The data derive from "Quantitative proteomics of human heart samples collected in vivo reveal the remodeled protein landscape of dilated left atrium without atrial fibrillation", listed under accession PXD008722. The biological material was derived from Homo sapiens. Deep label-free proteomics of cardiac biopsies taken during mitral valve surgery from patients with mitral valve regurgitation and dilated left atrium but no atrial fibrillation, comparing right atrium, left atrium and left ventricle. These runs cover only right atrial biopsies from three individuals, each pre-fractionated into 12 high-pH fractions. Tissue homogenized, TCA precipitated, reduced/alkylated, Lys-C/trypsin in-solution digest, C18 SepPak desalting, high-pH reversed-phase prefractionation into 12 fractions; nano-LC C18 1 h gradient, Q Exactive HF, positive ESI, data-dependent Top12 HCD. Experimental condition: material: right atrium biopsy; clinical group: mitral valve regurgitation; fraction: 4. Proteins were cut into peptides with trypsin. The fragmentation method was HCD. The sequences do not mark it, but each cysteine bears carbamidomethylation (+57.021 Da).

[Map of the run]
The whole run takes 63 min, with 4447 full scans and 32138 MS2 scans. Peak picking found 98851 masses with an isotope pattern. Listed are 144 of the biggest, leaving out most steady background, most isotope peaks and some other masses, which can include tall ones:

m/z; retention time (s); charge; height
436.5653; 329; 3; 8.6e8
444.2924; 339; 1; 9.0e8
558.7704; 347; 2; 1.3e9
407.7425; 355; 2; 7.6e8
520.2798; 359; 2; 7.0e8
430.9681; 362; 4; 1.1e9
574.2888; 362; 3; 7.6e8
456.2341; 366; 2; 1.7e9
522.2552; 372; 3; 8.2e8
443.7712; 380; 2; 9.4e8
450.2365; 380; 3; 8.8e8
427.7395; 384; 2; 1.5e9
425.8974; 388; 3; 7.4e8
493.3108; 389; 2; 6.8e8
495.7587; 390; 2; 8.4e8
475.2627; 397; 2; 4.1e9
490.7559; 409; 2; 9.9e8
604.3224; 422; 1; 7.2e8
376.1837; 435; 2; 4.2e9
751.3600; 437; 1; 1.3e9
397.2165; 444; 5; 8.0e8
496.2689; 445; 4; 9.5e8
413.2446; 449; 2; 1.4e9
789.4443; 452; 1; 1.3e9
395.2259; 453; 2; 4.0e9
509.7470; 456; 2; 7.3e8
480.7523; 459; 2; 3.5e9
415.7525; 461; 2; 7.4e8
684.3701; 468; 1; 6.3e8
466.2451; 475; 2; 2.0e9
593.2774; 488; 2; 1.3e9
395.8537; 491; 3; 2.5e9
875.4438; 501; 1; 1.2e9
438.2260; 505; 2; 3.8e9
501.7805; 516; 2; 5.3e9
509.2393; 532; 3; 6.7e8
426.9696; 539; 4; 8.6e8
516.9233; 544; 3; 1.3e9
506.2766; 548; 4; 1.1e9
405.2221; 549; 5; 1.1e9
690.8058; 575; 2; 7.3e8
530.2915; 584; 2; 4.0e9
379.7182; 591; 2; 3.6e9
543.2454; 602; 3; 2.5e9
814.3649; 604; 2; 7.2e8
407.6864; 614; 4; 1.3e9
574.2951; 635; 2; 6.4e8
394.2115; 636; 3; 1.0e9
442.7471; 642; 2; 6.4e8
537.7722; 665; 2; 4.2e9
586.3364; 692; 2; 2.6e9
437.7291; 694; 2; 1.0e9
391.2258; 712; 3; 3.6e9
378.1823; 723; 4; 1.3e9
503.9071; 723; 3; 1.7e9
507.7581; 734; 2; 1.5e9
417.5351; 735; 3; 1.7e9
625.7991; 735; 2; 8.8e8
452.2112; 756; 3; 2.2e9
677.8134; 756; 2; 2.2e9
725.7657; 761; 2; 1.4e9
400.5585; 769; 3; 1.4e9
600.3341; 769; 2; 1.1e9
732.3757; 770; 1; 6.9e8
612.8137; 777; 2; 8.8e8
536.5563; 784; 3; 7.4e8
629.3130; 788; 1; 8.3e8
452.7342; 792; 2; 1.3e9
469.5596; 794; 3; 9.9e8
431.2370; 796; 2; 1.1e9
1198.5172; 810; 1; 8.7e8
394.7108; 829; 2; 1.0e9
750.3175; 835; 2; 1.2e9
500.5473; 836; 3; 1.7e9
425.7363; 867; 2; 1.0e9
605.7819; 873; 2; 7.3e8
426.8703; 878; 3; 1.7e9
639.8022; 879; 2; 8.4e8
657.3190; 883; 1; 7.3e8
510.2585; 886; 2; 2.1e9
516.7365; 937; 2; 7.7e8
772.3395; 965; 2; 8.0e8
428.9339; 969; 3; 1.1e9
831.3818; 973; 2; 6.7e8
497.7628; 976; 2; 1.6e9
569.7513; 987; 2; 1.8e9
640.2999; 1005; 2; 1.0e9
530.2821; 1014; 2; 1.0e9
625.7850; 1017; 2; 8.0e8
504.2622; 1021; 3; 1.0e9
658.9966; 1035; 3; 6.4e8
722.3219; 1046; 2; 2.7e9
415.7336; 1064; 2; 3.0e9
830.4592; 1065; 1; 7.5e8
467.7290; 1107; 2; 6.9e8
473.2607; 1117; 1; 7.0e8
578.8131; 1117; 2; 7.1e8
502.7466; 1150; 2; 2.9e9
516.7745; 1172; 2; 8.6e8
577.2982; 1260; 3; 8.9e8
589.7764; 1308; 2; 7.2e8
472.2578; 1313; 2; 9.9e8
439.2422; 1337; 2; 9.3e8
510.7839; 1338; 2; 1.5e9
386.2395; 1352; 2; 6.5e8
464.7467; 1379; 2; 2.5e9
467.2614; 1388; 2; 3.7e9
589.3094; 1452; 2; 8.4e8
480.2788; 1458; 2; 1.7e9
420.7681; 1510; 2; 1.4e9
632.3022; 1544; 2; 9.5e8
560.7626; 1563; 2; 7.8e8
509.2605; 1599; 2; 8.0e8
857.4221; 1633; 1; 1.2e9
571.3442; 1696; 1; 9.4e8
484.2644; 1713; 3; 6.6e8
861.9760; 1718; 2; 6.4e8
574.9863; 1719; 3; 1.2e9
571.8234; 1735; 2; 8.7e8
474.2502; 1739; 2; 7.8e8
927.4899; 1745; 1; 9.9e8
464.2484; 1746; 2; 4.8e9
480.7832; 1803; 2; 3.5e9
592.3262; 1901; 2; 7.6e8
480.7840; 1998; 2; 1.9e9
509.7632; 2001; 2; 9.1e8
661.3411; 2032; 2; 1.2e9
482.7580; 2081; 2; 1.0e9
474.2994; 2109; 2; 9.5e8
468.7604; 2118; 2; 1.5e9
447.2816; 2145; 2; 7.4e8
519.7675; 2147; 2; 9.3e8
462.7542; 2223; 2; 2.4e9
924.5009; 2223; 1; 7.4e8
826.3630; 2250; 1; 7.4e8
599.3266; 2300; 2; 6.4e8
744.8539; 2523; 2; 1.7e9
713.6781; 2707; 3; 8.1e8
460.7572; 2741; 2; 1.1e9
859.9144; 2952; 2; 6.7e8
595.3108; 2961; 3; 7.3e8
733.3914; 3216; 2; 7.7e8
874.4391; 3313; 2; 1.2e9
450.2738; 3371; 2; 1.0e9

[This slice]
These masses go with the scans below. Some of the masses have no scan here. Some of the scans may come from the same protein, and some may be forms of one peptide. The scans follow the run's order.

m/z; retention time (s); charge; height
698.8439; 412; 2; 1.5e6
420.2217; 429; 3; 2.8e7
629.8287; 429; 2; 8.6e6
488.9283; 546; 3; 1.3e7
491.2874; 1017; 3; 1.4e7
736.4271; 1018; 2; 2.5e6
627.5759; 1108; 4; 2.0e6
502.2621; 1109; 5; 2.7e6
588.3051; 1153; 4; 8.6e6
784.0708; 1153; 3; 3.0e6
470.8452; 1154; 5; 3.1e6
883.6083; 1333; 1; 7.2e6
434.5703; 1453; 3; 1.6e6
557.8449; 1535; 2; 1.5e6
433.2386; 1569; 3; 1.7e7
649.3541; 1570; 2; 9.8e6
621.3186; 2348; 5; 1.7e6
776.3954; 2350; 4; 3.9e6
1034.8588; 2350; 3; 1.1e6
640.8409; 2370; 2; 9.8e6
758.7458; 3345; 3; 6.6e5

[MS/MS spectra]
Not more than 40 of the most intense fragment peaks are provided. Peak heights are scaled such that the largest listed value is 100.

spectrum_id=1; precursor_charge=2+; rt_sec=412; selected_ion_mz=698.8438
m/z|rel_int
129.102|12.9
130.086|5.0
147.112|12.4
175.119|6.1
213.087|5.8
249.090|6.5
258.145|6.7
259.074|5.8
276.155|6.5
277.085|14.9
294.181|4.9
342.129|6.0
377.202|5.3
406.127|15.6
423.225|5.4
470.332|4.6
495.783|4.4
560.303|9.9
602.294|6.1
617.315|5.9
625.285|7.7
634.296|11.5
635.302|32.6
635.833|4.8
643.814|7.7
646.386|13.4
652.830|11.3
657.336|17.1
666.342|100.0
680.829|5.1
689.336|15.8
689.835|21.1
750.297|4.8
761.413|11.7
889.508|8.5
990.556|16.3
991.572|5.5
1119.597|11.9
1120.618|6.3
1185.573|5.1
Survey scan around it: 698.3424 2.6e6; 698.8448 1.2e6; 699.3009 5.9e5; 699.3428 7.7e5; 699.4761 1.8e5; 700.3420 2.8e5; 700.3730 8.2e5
Fragment matches: 147.11 y1 +K | 276.16 y2 +E | 377.20 y3 +T | 646.39 y5 +RL | 761.41 y6 +D | 889.51 y7 +K | 990.56 y8 +T | 495.78 y8++ | 1119.60 y9 +E | 560.30 y9++ | 277.09 b2 +M[Oxidation]E | 406.13 b3 +E | 750.30 b6 +TKD | 625.29 b10++ | 129.10 y1-H2O | 130.09 y1-NH3 | 258.15 y2-H2O | 213.09 b2-CH4SO | 259.07 b2-H2O | 342.13 b3-CH4SO | 1185.57 b10-CH4SO | 249.09 a2 | 666.34 precursor-CH4SO++ | 689.34 precursor-H2O++ | 689.84 precursor-NH3++
Call: M[Oxidation]EETKDRLTEK via the M+1 peak (confidence 99%)
Source protein: Protein FAM210A (FAM210A, Q96ND0)

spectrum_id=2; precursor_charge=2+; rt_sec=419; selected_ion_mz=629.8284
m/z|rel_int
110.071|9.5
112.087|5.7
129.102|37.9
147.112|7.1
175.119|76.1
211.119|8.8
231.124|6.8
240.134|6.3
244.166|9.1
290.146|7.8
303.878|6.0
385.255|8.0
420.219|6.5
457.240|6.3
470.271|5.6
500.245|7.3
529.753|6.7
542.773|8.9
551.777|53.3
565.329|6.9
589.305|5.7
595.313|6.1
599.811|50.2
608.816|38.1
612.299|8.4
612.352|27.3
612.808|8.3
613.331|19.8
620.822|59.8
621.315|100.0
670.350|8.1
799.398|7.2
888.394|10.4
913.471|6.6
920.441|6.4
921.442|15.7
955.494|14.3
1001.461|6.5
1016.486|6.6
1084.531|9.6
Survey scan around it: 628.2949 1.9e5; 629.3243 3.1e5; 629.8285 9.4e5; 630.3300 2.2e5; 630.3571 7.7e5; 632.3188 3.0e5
Fragment matches: 175.12 y1 +R | 589.31 y4 +ERE | 470.27 b4 | 670.35 b6 +AE | 799.40 b7 +E | 955.49 b8 +R | 1084.53 b9 +E | 542.77 b9++ | 211.12 b2-NH3 | 620.82 precursor-H2O++ | 621.32 precursor-NH3++ | 112.09 immonium R-NH3
Call: ARLEAEERER (confidence 99%)
Source protein: Caldesmon (CALD1, Q05682)

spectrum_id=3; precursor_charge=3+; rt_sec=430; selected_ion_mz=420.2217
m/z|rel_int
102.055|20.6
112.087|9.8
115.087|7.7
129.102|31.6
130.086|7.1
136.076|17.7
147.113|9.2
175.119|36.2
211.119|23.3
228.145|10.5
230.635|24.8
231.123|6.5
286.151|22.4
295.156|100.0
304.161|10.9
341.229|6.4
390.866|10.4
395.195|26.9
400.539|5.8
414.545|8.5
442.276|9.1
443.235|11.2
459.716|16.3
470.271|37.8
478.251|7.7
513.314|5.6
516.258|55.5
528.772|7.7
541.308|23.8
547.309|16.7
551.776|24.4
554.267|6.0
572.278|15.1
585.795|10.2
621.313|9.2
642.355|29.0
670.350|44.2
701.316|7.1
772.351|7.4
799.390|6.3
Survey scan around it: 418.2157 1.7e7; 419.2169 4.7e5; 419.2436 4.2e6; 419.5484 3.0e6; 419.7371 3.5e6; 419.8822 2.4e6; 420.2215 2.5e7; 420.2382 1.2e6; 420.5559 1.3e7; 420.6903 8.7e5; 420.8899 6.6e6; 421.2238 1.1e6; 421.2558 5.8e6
The same neutral mass as scan 2, in a different charge state and at about the same time. Recurring here: scan 2's b4, b6, b7 and y1.
Fragment matches: 175.12 y1 +R | 304.16 y2 +E | 230.64 y3++ +R | 295.16 y4++ +E | 395.20 y6++ +AE | 459.72 y7++ +E | 516.26 y8++ +L | 228.15 b2 +AR | 341.23 b3 +L | 470.27 b4 +E | 541.31 b5 +A | 670.35 b6 +E | 799.39 b7 +E | 478.25 b8++ +R | 286.15 y2-H2O | 443.24 y3-NH3 | 572.28 y4-NH3 | 701.32 y5-NH3 | 772.35 y6-NH3 | 585.80 y9-NH3++ | 211.12 b2-NH3 | 442.28 a4 | 513.31 a5 | 642.36 a6 | 414.55 precursor-NH3+++ | 102.06 immonium E | 112.09 immonium R-NH3
Call: ARLEAEERER (confidence 99%)
Source protein: Caldesmon (CALD1, Q05682)

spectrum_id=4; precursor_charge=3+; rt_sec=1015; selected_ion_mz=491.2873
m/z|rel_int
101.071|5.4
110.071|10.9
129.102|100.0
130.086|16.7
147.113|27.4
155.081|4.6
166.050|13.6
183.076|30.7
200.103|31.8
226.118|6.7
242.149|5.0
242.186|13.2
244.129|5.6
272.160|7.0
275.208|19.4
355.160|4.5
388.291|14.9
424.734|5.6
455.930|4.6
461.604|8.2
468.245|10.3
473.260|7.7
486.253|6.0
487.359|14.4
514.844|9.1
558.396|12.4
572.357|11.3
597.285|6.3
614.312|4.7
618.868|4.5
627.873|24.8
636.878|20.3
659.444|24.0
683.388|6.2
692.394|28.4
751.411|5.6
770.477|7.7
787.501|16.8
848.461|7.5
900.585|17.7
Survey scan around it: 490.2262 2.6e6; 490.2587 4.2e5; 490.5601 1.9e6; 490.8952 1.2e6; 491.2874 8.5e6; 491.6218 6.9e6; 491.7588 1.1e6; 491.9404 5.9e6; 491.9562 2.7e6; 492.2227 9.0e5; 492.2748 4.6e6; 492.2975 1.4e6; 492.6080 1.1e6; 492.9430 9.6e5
Fragment matches: 147.11 y1 +K | 275.21 y2 +K | 388.29 y3 +L | 487.36 y4 +V | 558.40 y5 +A | 659.44 y6 +T | 787.50 y7 +Q | 900.59 y8 +L | 514.84 y9++ +K | 572.36 y10++ +D | 636.88 y11++ +E | 200.10 b2 +AQ | 129.10 y1-H2O | 130.09 y1-NH3 | 770.48 y7-NH3 | 627.87 y11-H2O++ | 692.39 y12-NH3++ | 183.08 b2-NH3 | 242.15 int LQ | 242.19 int KL | 244.13 int DK | 272.16 int TAV | 486.25 int EDKL | 101.07 immonium Q
Call: AQEDKLQTAVLKK (confidence 99%)
Source protein: Caldesmon (CALD1, Q05682)

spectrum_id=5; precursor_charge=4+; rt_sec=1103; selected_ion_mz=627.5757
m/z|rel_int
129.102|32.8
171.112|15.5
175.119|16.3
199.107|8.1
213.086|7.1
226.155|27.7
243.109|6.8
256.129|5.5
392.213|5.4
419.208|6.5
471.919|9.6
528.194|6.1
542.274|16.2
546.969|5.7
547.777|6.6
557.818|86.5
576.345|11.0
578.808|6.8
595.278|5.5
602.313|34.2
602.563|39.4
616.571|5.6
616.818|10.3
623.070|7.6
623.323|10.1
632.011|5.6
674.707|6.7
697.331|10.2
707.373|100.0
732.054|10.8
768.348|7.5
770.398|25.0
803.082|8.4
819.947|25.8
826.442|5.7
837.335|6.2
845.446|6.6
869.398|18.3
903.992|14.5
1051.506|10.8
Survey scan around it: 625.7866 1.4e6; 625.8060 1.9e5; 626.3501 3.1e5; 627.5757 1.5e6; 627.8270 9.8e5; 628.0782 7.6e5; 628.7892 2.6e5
Fragment matches: 175.12 y1 +R | 576.35 y5 | 845.45 y8 +PGD | 557.82 y10++ +LR | 707.37 y13++ +PSD | 471.92 y13+++ | 819.95 y15++ +PK | 546.97 y15+++ | 903.99 y17++ +PA | 632.01 y18+++ +S | 674.71 y19+++ +K | 732.05 y21+++ +GN[Deamidated] | 770.40 y22+++ +D | 602.31 y23++++ +P | 199.11 b2 +TP | 869.40 b9 | 547.78 b11++ +PK | 697.33 b14++ +PSD | 171.11 a2 | 623.07 precursor-H2O++++ | 623.32 precursor-NH3++++ | 213.09 int PD | 226.16 int PK | 256.13 int SPA | 602.56 y23++++ isotope
Call: TPDGN[Deamidated]KSPAPKPSDLRPGDVSSKR (confidence 85%)
Source protein: Caldesmon (CALD1, Q05682)

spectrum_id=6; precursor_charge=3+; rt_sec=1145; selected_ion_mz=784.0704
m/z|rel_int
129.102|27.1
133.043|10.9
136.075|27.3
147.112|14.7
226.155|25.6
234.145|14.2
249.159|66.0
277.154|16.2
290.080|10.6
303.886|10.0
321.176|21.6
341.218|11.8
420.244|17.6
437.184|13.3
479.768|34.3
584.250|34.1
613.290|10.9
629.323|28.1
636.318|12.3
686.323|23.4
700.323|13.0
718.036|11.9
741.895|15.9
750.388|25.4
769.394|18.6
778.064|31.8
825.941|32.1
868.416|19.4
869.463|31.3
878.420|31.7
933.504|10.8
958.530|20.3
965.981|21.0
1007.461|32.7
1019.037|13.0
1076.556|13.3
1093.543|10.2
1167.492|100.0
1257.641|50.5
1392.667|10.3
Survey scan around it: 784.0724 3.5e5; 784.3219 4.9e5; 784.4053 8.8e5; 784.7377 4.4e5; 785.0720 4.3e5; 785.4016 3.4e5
Fragment matches: 147.11 y1 +K | 234.15 y2 +S | 321.18 y3 +S | 420.24 y4 +V | 958.53 y9 | 479.77 y9++ | 1257.64 y12 +PSD | 629.32 y12++ | 741.90 y14++ +PK | 825.94 y16++ +PA | 869.46 y17++ +S | 933.50 y18++ +K | 1019.04 y20++ +GN | 1076.56 y21++ +D | 718.04 y21+++ | 750.39 y22+++ +P | 613.29 b6 | 700.32 b7 +S | 868.42 b9 +PA | 1392.67 b14 | 965.98 b19++ | 129.10 y1-H2O | 778.06 precursor-H2O+++ | 226.16 int PK
Call: TPDGNKSPAPKPSDLRPGDVSSK (confidence 99%)
Source protein: Caldesmon (CALD1, Q05682)

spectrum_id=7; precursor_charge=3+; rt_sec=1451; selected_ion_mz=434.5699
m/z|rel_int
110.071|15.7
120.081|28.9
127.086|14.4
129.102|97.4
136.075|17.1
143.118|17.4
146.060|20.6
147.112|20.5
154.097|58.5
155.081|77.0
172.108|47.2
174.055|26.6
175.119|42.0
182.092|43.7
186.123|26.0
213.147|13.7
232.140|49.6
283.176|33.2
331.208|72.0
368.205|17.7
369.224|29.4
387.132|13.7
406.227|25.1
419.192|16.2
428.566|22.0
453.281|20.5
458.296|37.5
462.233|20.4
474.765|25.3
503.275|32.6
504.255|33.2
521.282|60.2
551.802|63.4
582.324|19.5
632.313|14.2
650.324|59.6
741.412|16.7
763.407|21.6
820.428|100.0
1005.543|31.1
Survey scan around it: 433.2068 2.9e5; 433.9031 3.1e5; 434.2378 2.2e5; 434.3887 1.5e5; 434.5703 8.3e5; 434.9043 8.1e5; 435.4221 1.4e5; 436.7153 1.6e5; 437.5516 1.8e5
Fragment matches: 175.12 y1 +R | 232.14 y2 +G | 331.21 y3 +V | 521.28 y4 +W[Trp->Kynurenin] | 650.32 y5 +E | 763.41 y6 +L | 820.43 y7 +G | 474.77 y8++ +K | 1005.54 y9 +G | 503.28 y9++ | 551.80 y10++ +P | 368.21 y10+++ | 504.26 y4-NH3 | 632.31 y5-H2O | 182.09 b2-H2O | 172.11 a2 | 428.57 precursor-H2O+++ | 127.09 int PG-CO | 155.08 int PG | 186.12 int GK | 283.18 int PGK | 419.19 int EW[Trp->Kynurenin]V | 453.28 int PGKGL | 582.32 int PGKGLE
Call: QAPGKGLEW[Trp->Kynurenin]VGR (confidence 90%)
Source protein: Immunoglobulin heavy variable 3-72 (IGHV3-72, A0A0B4J1Y9) (or a close relative)

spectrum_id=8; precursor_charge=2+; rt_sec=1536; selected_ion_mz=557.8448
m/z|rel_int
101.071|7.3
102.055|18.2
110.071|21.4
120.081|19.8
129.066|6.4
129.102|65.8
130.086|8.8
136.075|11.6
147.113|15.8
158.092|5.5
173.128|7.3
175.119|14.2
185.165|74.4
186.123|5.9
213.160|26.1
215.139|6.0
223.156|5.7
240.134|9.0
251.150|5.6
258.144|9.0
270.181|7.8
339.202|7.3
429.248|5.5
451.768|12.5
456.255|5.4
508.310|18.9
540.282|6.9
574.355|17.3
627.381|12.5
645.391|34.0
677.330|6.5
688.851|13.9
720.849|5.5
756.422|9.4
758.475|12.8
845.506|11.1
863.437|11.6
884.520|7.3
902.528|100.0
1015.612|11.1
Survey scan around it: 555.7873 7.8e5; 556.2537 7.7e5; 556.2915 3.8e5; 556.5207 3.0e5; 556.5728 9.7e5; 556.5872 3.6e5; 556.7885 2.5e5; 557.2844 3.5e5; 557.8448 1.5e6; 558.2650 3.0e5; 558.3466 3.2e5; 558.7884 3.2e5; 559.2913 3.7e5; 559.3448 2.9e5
Fragment matches: 147.11 y1 +K | 574.36 y5 | 645.39 y6 +A | 758.48 y7 +I | 845.51 y8 +S | 902.53 y9 +G | 451.77 y9++ | 1015.61 y10 +L | 508.31 y10++ | 213.16 b2 +VL | 270.18 b3 +G | 129.10 y1-H2O | 130.09 y1-NH3 | 258.14 y2-H2O | 627.38 y6-H2O | 884.52 y9-H2O | 339.20 b4-H2O | 185.17 a2 | 101.07 int AG-CO | 129.07 int AG | 186.12 int GK | 102.06 immonium E
Call: VLGSIAGKLEK (confidence 99%)
Source protein: Inositol 1,4,5-trisphosphate-gated calcium channel ITPR1 (ITPR1, Q14643)

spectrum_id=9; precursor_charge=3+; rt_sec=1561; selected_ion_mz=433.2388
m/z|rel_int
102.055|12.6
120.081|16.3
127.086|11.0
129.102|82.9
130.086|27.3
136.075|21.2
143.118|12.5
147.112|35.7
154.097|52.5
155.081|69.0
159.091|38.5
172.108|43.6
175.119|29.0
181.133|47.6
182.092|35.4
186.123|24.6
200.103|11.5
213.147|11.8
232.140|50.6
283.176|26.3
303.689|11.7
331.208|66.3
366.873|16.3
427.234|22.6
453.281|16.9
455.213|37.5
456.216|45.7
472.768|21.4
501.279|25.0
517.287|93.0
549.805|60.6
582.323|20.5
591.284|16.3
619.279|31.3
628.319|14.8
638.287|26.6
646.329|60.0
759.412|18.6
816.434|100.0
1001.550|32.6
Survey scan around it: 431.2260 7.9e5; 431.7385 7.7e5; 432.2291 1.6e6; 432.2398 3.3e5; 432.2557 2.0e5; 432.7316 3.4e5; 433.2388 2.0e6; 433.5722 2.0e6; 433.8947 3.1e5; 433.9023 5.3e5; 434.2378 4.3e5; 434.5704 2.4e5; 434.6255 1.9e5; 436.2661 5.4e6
Compared with scan 7, the neutral mass is about 3.99 Da lighter. Shared peaks include that scan's y1, y2 and y3. Moved by the same mass, divided by the ion's charge: that scan's y4 to 517.29, y5 to 646.33, y6 to 759.41, y7 to 816.43, y8++ to 472.77.
Fragment matches: 175.12 y1 +R | 232.14 y2 +G | 331.21 y3 +V | 517.29 y4 +W | 646.33 y5 +E | 759.41 y6 +L | 816.43 y7 +G | 472.77 y8++ +K | 1001.55 y9 +G | 501.28 y9++ | 549.81 y10++ +P | 366.87 y10+++ | 200.10 b2 +QA | 628.32 y5-H2O | 182.09 b2-H2O | 172.11 a2 | 427.23 precursor-H2O+++ | 127.09 int PG-CO | 155.08 int PG | 186.12 int GK | 283.18 int PGK | 453.28 int PGKGL | 582.32 int PGKGLE | 102.06 immonium E | 159.09 immonium W
Call: QAPGKGLEWVGR (confidence 99%)
Source protein: Immunoglobulin heavy variable 3-72 (IGHV3-72, A0A0B4J1Y9) (or a close relative)

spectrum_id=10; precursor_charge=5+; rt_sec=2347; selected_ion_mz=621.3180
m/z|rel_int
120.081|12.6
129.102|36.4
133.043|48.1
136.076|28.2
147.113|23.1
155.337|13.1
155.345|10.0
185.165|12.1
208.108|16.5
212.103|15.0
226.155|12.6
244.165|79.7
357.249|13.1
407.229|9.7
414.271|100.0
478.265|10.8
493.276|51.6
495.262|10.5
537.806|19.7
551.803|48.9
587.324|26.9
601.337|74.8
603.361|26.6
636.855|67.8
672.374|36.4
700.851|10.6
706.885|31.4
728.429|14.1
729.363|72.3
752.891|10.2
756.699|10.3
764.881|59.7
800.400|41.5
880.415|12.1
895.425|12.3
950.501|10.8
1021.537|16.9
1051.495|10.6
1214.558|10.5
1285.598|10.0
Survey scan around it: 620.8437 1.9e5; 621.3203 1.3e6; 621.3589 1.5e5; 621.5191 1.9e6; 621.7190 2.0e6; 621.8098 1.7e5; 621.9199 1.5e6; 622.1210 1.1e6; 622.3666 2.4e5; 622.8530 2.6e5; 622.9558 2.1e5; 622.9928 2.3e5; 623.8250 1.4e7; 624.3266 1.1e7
Fragment matches: 147.11 y1 +K | 244.17 y2 +P | 407.23 y3 +Y | 478.27 y4 +A | 950.50 y8 | 1021.54 y9 +A | 700.85 y13++ | 729.36 y14++ +G | 764.88 y15++ +A | 800.40 y16++ +A | 880.42 y17++ +C | 495.26 b9++ | 551.80 b10++ +L | 601.34 b11++ +V | 636.86 b12++ +A | 672.37 b13++ +A | 129.10 y1-H2O | 226.16 y2-H2O | 133.04 immonium C(cam) | 136.08 immonium Y
Call: LRKEGGQYGLVAACAAGGQGHAMIVEAYPK (confidence 99%)
Source protein: Trifunctional enzyme subunit beta, mitochondrial (HADHB, P55084)

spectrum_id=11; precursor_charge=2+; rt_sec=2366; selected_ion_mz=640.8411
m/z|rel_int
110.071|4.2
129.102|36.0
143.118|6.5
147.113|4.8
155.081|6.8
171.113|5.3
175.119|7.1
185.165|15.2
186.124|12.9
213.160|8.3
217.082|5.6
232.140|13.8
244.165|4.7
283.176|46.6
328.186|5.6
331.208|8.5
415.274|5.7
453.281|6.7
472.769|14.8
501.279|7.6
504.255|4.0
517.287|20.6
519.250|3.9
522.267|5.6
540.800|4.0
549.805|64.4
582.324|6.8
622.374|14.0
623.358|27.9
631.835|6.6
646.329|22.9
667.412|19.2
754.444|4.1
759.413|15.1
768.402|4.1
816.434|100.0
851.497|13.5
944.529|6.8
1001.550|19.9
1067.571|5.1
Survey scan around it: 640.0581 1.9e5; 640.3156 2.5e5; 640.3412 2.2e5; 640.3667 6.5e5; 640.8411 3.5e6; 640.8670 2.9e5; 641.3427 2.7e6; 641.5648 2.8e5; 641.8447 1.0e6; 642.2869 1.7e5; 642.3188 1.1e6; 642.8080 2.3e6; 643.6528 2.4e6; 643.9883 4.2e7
Relative to scan 9, this peptide measures about 17.03 Da lighter. Recurring here: that scan's y4, y5, y6, y7, y8++, y9, y9++ and y10++.
Fragment matches: 175.12 y1 +R | 232.14 y2 +G | 331.21 y3 +V | 517.29 y4 +W | 646.33 y5 +E | 759.41 y6 +L | 816.43 y7 +G | 944.53 y8 +K | 472.77 y8++ | 1001.55 y9 +G | 501.28 y9++ | 549.81 y10++ +P | 522.27 b6 | 540.80 y10-H2O++ | 504.26 b6-H2O | 155.08 a2 | 631.84 precursor-H2O++ | 143.12 int GL-CO | 171.11 int GL | 186.12 int GK | 283.18 int PGK | 453.28 int PGKGL | 582.32 int PGKGLE
Call: [Gln->pyro-Glu]-QAPGKGLEWVGR (confidence 99%)
Source protein: Immunoglobulin heavy variable 3-72 (IGHV3-72, A0A0B4J1Y9) (or a close relative)

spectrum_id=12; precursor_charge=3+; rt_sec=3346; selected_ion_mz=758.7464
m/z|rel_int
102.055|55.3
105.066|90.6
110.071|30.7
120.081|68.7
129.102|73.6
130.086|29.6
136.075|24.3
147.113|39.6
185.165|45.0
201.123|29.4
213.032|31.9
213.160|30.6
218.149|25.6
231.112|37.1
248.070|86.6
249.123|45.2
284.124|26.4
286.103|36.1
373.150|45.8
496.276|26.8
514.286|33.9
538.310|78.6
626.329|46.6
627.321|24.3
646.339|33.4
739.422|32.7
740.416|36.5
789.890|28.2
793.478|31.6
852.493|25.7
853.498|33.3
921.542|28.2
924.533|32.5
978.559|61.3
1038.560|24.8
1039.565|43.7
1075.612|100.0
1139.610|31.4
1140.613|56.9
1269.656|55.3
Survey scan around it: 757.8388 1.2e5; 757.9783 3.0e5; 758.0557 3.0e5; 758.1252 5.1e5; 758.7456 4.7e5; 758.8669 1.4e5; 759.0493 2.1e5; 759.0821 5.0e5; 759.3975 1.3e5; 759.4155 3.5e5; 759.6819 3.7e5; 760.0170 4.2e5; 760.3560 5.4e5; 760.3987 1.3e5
Fragment matches: 147.11 y1 +K | 218.15 y2 +A | 793.48 y7 | 921.54 y9 +GA | 978.56 y10 +G | 1075.61 y11 +P | 538.31 y11++ | 213.16 b2 +LV | 514.29 b5 +ETA | 129.10 y1-H2O | 130.09 y1-NH3 | 201.12 y2-NH3 | 496.28 b5-H2O | 185.17 a2 | 284.12 int EPG | 102.06 immonium E | 120.08 immonium F
Call: LVETAIQSLDEPGGATFLLTAK (confidence 90%)
Source protein: E3 ubiquitin-protein ligase TRIM63 (TRIM63, Q969Q1)
Probably co-isolated: SCETDALINFFAK, 2+, precursor 758.36. Ions: 248.07 b2 | 626.33 y5 | 852.49 y7 | 1038.56 y9 | 1139.61 y10

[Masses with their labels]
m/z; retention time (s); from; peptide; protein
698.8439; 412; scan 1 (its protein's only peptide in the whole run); M[Oxidation]EETKDRLTEK via the M+1 peak; FAM210A (rests on one peptide)
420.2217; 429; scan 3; ARLEAEERER; CALD1
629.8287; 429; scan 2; ARLEAEERER; CALD1
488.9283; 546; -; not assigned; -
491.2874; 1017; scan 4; AQEDKLQTAVLKK; CALD1
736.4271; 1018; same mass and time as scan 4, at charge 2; AQEDKLQTAVLKK; CALD1
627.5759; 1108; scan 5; TPDGN[Deamidated]KSPAPKPSDLRPGDVSSKR; CALD1
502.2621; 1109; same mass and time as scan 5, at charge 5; TPDGN[Deamidated]KSPAPKPSDLRPGDVSSKR; CALD1
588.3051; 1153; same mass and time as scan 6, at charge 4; TPDGNKSPAPKPSDLRPGDVSSK; CALD1
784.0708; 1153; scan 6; TPDGNKSPAPKPSDLRPGDVSSK; CALD1
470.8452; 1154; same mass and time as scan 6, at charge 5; TPDGNKSPAPKPSDLRPGDVSSK; CALD1
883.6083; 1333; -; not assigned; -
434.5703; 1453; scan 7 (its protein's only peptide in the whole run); QAPGKGLEW[Trp->Kynurenin]VGR; IGHV3-72 (or a close relative) (rests on one peptide)
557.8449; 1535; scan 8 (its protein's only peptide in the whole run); VLGSIAGKLEK; ITPR1 (rests on one peptide)
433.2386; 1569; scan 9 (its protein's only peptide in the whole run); QAPGKGLEWVGR; IGHV3-72 (or a close relative) (rests on one peptide)
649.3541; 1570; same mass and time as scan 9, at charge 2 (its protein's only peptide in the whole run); QAPGKGLEWVGR; IGHV3-72 (or a close relative) (rests on one peptide)
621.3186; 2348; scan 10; LRKEGGQYGLVAACAAGGQGHAMIVEAYPK; HADHB
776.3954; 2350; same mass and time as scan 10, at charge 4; LRKEGGQYGLVAACAAGGQGHAMIVEAYPK; HADHB
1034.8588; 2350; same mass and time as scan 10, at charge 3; LRKEGGQYGLVAACAAGGQGHAMIVEAYPK; HADHB
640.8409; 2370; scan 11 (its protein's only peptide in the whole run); [Gln->pyro-Glu]-QAPGKGLEWVGR; IGHV3-72 (or a close relative) (rests on one peptide)
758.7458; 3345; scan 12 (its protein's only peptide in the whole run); LVETAIQSLDEPGGATFLLTAK; TRIM63 (rests on one peptide)

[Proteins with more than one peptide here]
- Scans 2, 3, 4, 5 and 6: 4 peptides of Caldesmon (CALD1, Q05682). These scans cover residues 270-279, 423-435 and 753-776 of its 793 residues.